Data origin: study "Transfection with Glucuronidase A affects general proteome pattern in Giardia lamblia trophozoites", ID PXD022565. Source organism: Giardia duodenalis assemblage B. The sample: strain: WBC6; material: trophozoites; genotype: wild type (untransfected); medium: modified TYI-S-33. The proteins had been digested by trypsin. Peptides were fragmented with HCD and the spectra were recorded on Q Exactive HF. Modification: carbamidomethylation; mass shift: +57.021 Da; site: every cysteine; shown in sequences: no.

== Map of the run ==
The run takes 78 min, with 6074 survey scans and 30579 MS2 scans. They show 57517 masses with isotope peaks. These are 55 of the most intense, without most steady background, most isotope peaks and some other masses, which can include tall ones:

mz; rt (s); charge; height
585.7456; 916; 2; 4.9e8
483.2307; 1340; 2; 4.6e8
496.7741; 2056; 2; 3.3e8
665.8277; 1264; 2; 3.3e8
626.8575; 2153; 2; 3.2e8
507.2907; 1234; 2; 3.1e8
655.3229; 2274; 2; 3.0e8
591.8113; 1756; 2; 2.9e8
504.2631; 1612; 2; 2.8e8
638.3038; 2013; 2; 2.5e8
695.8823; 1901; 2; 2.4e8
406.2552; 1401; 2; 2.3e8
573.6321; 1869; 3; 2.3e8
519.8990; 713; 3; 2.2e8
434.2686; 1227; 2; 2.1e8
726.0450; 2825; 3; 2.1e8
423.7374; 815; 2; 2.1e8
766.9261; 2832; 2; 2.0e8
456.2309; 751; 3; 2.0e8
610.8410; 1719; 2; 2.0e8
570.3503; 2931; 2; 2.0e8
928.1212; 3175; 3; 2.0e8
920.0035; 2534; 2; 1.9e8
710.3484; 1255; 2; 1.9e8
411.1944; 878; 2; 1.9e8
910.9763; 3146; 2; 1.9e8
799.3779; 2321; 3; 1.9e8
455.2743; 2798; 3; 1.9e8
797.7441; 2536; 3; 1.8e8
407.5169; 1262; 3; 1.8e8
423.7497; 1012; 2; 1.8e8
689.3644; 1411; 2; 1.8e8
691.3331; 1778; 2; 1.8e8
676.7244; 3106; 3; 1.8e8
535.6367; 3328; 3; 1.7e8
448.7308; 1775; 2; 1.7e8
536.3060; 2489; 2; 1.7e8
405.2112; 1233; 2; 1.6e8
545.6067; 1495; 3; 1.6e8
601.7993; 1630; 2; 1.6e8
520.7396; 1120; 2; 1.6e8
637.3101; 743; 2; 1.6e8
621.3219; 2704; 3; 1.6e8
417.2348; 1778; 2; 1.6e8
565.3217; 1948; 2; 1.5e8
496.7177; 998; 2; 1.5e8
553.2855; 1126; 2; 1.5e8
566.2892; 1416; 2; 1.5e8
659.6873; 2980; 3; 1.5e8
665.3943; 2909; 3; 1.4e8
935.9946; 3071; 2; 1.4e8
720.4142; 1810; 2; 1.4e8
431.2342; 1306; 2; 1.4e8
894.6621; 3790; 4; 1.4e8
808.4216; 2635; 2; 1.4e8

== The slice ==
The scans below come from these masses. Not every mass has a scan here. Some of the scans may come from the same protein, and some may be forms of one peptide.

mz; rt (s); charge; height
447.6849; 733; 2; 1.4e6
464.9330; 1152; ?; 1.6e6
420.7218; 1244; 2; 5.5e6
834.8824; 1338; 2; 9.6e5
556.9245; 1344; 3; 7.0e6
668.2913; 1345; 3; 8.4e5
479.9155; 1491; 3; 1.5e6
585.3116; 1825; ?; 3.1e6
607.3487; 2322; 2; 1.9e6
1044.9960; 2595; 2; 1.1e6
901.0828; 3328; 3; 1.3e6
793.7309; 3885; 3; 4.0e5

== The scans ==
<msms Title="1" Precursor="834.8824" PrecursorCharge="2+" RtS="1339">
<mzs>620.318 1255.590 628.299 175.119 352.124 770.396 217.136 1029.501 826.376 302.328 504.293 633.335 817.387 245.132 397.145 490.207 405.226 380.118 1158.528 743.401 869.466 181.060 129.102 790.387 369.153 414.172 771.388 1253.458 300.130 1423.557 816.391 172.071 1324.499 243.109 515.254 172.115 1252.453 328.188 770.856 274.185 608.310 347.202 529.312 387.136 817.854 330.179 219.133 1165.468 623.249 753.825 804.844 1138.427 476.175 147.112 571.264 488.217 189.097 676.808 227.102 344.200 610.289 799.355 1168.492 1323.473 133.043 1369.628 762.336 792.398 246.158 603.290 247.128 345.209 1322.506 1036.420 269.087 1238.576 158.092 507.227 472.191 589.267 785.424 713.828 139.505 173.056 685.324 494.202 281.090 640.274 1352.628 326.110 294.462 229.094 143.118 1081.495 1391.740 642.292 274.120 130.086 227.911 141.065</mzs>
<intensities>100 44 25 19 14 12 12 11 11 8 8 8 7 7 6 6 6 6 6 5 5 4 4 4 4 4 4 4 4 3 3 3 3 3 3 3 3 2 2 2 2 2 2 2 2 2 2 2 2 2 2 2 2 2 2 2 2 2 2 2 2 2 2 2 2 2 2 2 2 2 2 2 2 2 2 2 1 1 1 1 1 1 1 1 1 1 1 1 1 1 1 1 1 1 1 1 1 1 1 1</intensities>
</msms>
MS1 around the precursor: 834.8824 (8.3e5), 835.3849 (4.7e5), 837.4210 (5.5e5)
Interpretation: AGNGNPECVHEVMVR, probability 99%
Fragment assignments: 175.119 y1, 274.185 y2, 405.226 y3, 504.293 y4, 633.335 y5, 770.396 y6, 869.466 y7, 1029.501 y8, 515.254 y8++, 1158.528 y9, 1255.590 y10, 628.299 y10++, 1369.628 y11, 685.324 y11++, 713.828 y12++, 770.856 y13++, 799.355 y14++, 243.109 b3, 300.130 b4, 414.172 b5, 640.274 b7, 1036.420 b10, 1165.468 b11, 158.092 y1-NH3, 571.264 y9-NH3++, 1238.576 y10-NH3, 1352.628 y11-NH3, 676.808 y11-NH3++, 762.336 y13-NH3++, 397.145 b5-NH3, 494.202 b6-NH3, 623.249 b7-NH3, 826.376 p-NH3++, 172.071 internal GN, 227.102 internal PE, 229.094 internal GNG, 133.043 imm. C(cam)

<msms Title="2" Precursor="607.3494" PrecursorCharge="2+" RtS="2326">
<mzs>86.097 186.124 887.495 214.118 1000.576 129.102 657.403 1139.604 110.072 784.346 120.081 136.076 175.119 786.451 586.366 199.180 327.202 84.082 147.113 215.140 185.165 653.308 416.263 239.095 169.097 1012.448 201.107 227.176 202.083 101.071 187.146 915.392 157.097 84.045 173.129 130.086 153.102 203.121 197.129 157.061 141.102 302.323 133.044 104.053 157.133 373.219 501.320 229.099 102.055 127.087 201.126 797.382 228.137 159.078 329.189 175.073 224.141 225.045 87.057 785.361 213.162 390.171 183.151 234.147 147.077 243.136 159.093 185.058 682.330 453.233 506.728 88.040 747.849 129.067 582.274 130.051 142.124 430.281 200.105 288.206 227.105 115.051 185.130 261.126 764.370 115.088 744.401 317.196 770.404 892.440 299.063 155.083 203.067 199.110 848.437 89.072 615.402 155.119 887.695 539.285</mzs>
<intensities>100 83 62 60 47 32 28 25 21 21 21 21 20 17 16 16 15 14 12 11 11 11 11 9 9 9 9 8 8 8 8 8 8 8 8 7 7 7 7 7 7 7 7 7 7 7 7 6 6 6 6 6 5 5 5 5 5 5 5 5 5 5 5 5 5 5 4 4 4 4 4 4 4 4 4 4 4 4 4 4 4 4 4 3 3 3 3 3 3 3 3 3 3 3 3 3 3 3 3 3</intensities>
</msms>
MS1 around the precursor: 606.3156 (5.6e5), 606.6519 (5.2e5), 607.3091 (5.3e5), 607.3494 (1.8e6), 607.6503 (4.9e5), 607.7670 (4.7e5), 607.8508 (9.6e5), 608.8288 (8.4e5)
Interpretation: NVITEAGLGALR, probability 99%
Fragment assignments: 175.119 y1, 288.206 y2, 416.263 y4, 586.366 y6, 657.403 y7, 786.451 y8, 887.495 y9, 1000.576 y10, 214.118 b2, 327.202 b3, 539.285 b5-H2O, 87.057 a1, 186.124 a2, 101.071 internal AG-CO, 129.067 internal AG, 157.133 internal AL-CO, 185.130 internal AL, 187.146 internal IT-CO, 197.129 internal IT-H2O, 215.140 internal IT, 228.137 internal GLG, 84.045 imm. E-H2O, 86.097 imm. L/I, 102.055 imm. E

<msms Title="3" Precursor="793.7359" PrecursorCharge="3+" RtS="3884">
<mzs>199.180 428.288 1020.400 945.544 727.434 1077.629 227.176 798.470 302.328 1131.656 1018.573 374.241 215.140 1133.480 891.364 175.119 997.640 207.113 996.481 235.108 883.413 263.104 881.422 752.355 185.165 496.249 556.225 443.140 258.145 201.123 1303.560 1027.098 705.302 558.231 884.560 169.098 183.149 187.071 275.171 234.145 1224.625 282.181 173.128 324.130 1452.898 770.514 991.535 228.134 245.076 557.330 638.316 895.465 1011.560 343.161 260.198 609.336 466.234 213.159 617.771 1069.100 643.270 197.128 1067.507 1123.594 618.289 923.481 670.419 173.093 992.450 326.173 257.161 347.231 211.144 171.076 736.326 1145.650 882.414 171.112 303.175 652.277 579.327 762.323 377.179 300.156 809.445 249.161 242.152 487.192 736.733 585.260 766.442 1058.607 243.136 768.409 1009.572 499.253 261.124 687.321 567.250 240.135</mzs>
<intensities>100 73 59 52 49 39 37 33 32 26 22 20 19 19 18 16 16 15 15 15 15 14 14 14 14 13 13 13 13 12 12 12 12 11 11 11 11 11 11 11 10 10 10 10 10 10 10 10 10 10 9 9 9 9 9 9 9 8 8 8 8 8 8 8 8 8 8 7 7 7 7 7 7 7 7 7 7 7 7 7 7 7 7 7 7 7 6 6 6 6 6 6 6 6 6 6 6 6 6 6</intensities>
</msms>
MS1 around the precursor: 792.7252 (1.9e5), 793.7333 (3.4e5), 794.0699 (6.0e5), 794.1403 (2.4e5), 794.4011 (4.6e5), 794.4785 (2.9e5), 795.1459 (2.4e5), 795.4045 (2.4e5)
Interpretation: DAHYAFGEEITSIFAGLEPAIK, probability 99%
Fragment assignments: 260.198 y2, 428.288 y4, 557.330 y5, 670.419 y6, 727.434 y7, 798.470 y8, 945.544 y9, 1058.607 y10, 1145.650 y11, 809.445 y15++, 187.071 b2, 324.130 b3, 487.192 b4, 558.231 b5, 705.302 b6, 762.323 b7, 891.364 b8, 1020.400 b9, 1133.480 b10, 567.250 b10++, 617.771 b11++, 1123.594 y21-H2O++, 1303.560 b12-H2O, 652.277 b12-H2O++, 242.152 internal AGL, 282.181 internal PAI, 300.156 internal GLE

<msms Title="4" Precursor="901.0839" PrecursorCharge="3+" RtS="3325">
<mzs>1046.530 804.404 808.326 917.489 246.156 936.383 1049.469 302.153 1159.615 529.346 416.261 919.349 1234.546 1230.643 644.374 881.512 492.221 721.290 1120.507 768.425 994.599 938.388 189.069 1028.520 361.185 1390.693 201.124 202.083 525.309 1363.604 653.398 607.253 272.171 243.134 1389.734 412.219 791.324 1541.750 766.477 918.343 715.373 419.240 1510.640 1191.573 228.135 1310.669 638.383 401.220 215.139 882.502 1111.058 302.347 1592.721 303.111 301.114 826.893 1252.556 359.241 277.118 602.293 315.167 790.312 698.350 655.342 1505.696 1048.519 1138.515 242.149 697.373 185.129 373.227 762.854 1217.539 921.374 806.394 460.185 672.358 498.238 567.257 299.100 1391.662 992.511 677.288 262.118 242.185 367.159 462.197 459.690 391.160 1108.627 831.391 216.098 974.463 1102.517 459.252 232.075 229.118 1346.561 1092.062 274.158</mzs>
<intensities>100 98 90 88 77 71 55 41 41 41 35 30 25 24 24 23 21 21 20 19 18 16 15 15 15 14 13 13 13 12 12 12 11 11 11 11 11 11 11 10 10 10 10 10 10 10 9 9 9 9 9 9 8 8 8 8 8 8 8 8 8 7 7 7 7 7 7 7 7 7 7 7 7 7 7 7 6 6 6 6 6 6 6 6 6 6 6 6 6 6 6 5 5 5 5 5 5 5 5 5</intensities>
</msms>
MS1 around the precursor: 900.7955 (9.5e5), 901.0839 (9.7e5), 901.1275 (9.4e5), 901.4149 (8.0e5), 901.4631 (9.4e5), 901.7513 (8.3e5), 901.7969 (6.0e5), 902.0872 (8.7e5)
Interpretation: MGIVNSIFNSQFENALQSNDMDAR, probability 99%
Fragment assignments: 246.156 y2, 361.185 y3, 492.221 y4, 607.253 y5, 721.290 y6, 808.326 y7, 936.383 y8, 1049.469 y9, 1120.507 y10, 1234.546 y11, 1363.604 y12, 1510.640 y13, 189.069 b2, 302.153 b3, 401.220 b4, 602.293 b6, 715.373 b7, 1191.573 b11, 790.312 y7-H2O, 919.349 y8-NH3, 459.690 y8-H2O++, 460.185 y8-NH3++, 1217.539 y11-NH3, 1346.561 y12-NH3, 498.238 b5-NH3, 697.373 b7-H2O, 698.350 b7-NH3, 274.158 a3, 373.227 a4, 315.167 internal NSI, 391.160 internal FEN, 462.197 internal FENA
Likely also present: DLKPSNLLLNSDCALEICDLGLAR (3+), giving 229.118 b2, 359.241 y3, 416.261 y4, 529.346 y5, 644.374 y6, 655.342 b6, 768.425 b7, 804.404 y7, 881.512 b8, 917.489 y8, 1046.530 y9, 1159.615 y10, 1230.643 y11

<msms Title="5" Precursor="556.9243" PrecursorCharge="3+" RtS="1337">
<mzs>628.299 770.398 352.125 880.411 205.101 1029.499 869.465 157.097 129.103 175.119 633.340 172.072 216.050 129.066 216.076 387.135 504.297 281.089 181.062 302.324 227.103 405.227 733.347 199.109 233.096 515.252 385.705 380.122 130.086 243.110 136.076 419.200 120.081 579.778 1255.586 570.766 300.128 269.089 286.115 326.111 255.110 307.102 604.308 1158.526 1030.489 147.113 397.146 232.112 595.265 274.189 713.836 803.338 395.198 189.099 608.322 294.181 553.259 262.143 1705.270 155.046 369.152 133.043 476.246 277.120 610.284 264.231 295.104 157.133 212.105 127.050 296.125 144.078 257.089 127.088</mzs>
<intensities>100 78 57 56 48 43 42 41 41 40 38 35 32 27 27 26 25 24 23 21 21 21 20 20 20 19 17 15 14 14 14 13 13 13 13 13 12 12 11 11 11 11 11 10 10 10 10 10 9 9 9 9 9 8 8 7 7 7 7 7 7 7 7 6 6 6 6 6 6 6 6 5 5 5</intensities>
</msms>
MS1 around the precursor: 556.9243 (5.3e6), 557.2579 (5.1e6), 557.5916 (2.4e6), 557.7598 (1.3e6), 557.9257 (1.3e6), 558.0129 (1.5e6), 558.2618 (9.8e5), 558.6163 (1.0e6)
Same neutral mass as scan 1, at another charge and at about the same time. Shared peaks include that scan's y6, y7, y8, y8++, y9, y10, y10++ and y12++.
Interpretation: AGNGNPECVHEVMVR, probability 99%
Fragment assignments: 175.119 y1, 274.189 y2, 405.227 y3, 504.297 y4, 633.340 y5, 770.398 y6, 385.705 y6++, 869.465 y7, 1029.499 y8, 515.252 y8++, 1158.526 y9, 579.778 y9++, 1255.586 y10, 628.299 y10++, 713.836 y12++, 129.066 b2, 243.110 b3, 300.128 b4, 570.766 y9-H2O++, 397.146 b5-NH3, 286.115 internal NGN, 387.135 internal PEC, 133.043 imm. C(cam)

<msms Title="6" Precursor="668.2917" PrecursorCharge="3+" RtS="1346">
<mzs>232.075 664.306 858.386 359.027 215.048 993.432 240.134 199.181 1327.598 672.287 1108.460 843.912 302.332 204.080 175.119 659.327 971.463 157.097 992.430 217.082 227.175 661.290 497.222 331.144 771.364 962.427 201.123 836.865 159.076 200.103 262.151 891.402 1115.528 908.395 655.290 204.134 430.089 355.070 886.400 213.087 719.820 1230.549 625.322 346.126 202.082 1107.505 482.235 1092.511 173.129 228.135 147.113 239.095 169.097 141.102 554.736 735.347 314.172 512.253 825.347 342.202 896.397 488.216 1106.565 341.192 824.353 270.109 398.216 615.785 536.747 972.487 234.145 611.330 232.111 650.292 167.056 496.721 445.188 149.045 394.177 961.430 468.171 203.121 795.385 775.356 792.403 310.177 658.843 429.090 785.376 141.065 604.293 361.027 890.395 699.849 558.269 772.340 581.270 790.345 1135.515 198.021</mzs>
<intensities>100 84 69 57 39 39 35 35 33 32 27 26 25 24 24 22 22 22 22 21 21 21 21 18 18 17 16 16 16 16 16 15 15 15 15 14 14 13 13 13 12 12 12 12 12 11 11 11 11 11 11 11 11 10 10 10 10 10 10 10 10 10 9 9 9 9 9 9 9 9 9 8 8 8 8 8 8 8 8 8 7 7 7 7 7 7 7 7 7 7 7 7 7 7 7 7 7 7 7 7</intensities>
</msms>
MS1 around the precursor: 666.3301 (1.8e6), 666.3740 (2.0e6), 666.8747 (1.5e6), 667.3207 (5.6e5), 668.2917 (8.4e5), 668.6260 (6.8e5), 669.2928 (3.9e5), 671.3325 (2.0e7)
Interpretation: ACVTDEPDGSISVCNGHGK, probability 99%
Fragment assignments: 147.113 y1, 204.134 y2, 341.192 y3, 398.216 y4, 512.253 y5, 672.287 y6, 771.364 y7, 858.386 y8, 971.463 y9, 1115.528 y11, 558.269 y11++, 1230.549 y12, 615.785 y12++, 1327.598 y13, 664.306 y13++, 836.865 y16++, 886.400 y17++, 232.075 b2, 331.144 b3, 719.820 y14-H2O++, 204.080 a2, 270.109 internal PDG, 346.126 internal TDE

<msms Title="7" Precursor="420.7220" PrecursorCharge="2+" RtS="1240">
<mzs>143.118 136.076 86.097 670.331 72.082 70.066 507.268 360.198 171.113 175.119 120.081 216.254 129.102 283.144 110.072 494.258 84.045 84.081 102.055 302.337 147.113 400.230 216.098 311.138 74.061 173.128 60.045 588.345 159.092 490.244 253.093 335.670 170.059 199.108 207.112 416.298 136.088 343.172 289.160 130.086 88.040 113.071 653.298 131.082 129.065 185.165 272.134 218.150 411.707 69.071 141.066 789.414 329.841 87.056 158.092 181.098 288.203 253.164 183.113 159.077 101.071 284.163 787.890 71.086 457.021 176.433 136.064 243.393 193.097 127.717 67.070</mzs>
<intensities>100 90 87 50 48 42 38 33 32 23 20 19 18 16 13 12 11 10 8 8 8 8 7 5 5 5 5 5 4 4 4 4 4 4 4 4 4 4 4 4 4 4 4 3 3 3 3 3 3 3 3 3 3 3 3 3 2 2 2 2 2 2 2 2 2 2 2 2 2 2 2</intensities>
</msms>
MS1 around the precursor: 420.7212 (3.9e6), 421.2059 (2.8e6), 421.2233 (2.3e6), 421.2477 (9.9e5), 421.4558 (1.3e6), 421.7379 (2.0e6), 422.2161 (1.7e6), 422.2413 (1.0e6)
Interpretation: AVYFANR, probability 99%
From: Small glutamine-rich tetratricopeptide repeat-containing protein (QR46_4414, A0A132NNF6)
Fragment assignments: 175.119 y1, 289.160 y2, 360.198 y3, 507.268 y4, 670.331 y5, 335.670 y5++, 171.113 b2, 158.092 y1-NH3, 272.134 y2-NH3, 343.172 y3-NH3, 490.244 y4-NH3, 653.298 y5-NH3, 143.118 a2, 283.144 internal YF-CO, 311.138 internal YF, 72.082 imm. V, 87.056 imm. N, 120.081 imm. F, 136.076 imm. Y

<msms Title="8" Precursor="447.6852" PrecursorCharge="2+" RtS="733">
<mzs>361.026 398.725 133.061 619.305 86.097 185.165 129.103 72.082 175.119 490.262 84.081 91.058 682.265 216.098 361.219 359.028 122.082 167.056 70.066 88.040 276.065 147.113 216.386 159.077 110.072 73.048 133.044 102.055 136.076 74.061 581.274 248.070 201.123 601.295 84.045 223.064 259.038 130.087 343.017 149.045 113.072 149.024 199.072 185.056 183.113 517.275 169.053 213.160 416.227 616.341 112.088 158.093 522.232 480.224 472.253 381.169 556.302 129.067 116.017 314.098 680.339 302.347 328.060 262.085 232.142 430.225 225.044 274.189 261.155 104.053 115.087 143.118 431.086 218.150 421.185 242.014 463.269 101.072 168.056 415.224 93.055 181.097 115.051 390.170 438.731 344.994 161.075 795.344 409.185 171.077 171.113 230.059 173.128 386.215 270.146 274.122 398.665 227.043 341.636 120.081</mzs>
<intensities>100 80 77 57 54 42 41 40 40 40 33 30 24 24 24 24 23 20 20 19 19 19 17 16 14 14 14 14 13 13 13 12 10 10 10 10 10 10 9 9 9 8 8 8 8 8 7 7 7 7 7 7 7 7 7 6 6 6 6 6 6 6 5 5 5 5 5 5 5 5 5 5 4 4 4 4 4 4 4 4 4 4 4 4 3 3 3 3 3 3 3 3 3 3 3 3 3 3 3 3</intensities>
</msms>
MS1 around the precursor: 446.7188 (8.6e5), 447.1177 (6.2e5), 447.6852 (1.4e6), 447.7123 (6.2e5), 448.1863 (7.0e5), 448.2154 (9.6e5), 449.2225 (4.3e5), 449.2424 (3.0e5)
Interpretation: DCEESVR, probability 99%
From: Small glutamine-rich tetratricopeptide repeat-containing protein (QR46_4414, A0A132NNF6)
Fragment assignments: 175.119 y1, 274.189 y2, 361.219 y3, 490.262 y4, 619.305 y5, 390.170 y6++, 276.065 b2, 158.093 y1-NH3, 472.253 y4-H2O, 601.295 y5-H2O, 381.169 y6-H2O++, 88.040 a1, 248.070 a2, 72.082 imm. V, 84.045 imm. E-H2O, 102.055 imm. E, 112.088 imm. R-NH3, 133.044 imm. C(cam)
Likely also present: VICTCGGK (2+), giving 147.113 y1, 213.160 b2, 261.155 y3, 421.185 y4, 522.232 y5, 682.265 y6, 795.344 y7

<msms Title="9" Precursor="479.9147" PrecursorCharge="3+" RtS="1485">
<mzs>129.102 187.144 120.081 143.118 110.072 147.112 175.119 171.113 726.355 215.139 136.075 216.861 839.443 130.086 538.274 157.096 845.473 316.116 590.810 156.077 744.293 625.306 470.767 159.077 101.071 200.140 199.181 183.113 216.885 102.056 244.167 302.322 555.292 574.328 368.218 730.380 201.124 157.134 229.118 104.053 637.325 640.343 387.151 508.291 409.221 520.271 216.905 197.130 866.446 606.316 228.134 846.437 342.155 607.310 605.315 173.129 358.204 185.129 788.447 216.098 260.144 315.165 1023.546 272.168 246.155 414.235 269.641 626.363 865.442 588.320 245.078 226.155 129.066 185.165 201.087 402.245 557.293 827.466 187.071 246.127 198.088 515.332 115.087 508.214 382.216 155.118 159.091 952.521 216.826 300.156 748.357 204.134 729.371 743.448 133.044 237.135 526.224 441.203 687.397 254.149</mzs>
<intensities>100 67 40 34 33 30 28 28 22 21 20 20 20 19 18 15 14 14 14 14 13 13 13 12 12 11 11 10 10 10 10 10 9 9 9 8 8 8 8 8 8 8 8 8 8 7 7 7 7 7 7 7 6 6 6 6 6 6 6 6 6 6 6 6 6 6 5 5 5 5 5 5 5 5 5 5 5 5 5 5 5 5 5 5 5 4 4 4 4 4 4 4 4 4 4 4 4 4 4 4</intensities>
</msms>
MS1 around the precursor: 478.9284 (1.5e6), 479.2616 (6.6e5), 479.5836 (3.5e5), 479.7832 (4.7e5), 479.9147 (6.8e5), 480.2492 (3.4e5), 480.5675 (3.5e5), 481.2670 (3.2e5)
Interpretation: VAEDAILTSPEHR, probability 99%
Fragment assignments: 175.119 y1, 538.274 y4, 269.641 y4++, 625.306 y5, 726.355 y6, 839.443 y7, 952.521 y8, 171.113 b2, 300.156 b3, 143.118 a2, 316.116 internal AED, 387.151 internal AEDA, 102.056 imm. E, 110.072 imm. H

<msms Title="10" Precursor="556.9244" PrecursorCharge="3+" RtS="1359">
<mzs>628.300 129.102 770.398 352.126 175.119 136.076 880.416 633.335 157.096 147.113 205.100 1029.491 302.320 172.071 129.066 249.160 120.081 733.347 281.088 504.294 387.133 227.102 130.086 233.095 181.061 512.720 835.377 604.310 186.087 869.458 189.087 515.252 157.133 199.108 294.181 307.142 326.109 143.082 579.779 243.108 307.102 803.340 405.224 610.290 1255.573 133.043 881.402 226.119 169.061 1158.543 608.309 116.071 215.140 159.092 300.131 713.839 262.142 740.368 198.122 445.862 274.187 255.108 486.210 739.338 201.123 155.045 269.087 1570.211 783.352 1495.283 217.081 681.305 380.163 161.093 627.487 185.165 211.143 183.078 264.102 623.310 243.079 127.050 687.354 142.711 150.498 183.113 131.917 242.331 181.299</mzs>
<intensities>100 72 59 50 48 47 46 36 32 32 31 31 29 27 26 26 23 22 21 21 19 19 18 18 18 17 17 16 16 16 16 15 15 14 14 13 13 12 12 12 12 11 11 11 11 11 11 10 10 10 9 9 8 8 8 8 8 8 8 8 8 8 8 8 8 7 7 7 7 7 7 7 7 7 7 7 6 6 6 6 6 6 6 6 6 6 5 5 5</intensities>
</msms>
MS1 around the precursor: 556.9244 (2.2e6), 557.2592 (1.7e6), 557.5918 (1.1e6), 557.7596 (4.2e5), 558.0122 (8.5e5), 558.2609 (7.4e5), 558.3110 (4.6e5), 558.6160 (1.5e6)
Same precursor as scan 5 and at about the same time. Recurring here: scan 5's y7, y8, y8++, y9, y9++, y10, y10++ and y12++.
Interpretation: AGNGNPECVHEVMVR, probability 99%
Fragment assignments: 175.119 y1, 274.187 y2, 405.224 y3, 504.294 y4, 633.335 y5, 770.398 y6, 869.458 y7, 1029.491 y8, 515.252 y8++, 1158.543 y9, 579.779 y9++, 1255.573 y10, 628.300 y10++, 713.839 y12++, 129.066 b2, 243.108 b3, 300.131 b4, 387.133 internal PEC, 133.043 imm. C(cam)

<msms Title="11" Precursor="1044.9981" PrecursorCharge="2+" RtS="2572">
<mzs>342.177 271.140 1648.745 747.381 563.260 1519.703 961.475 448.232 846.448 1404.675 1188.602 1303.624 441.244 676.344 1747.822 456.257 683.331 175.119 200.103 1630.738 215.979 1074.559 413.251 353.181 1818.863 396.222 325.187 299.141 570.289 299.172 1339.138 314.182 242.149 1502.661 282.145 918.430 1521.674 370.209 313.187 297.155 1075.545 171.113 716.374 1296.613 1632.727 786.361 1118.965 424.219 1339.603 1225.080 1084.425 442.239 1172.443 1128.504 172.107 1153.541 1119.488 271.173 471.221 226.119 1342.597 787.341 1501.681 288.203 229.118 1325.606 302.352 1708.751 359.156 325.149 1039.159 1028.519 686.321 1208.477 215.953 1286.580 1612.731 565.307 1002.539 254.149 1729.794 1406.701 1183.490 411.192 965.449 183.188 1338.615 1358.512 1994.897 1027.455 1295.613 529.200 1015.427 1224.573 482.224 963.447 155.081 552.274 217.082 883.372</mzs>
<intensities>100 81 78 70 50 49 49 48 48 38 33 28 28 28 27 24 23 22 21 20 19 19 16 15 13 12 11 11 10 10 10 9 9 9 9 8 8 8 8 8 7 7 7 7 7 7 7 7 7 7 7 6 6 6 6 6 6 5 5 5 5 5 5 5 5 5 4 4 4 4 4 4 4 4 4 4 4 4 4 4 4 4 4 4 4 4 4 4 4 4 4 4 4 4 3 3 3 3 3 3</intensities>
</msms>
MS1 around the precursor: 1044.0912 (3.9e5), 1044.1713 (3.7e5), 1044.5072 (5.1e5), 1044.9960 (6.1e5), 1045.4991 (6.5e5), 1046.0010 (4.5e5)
Interpretation: AAQAVEDTDNLDVAIDCLR, probability 99%
From: Small glutamine-rich tetratricopeptide repeat-containing protein (QR46_4414, A0A132NNF6)
Fragment assignments: 175.119 y1, 288.203 y2, 448.232 y3, 563.260 y4, 676.344 y5, 747.381 y6, 846.448 y7, 961.475 y8, 1074.559 y9, 1188.602 y10, 1303.624 y11, 1404.675 y12, 1519.703 y13, 1648.745 y14, 1747.822 y15, 1818.863 y16, 271.140 b3, 342.177 b4, 441.244 b5, 570.289 b6, 786.361 b8, 1015.427 b10, 1128.504 b11, 271.173 y2-NH3, 1501.681 y13-H2O, 1630.738 y14-H2O, 1729.794 y15-H2O, 965.449 y17-NH3++, 325.149 b4-NH3, 424.219 b5-NH3, 552.274 b6-H2O, 883.372 b9-H2O, 314.182 a4, 413.251 a5, 171.113 internal AV, 172.107 internal AQ-CO, 200.103 internal AQ, 217.082 internal DT, 229.118 internal VE, 299.172 internal QAV, 370.209 internal AQAV

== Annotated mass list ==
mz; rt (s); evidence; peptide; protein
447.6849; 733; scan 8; DCEESVR; Small glutamine-rich tetratricopeptide repeat-containing protein (A0A132NNF6)
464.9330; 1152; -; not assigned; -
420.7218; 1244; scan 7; AVYFANR; Small glutamine-rich tetratricopeptide repeat-containing protein (A0A132NNF6)
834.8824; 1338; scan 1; AGNGNPECVHEVMVR; -
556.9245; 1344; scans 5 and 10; AGNGNPECVHEVMVR; -
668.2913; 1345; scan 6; ACVTDEPDGSISVCNGHGK; -
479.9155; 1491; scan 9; VAEDAILTSPEHR; -
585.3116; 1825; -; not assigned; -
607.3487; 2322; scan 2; NVITEAGLGALR; -
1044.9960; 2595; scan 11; AAQAVEDTDNLDVAIDCLR; Small glutamine-rich tetratricopeptide repeat-containing protein (A0A132NNF6)
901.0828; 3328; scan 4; MGIVNSIFNSQFENALQSNDMDAR; -
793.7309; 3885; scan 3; DAHYAFGEEITSIFAGLEPAIK; -

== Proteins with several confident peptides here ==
- Scans 7, 8 and 11: 3 peptides of Small glutamine-rich tetratricopeptide repeat-containing protein (QR46_4414, A0A132NNF6). These scans cover residues 20-38, 111-117 and 136-142 of its 293 residues.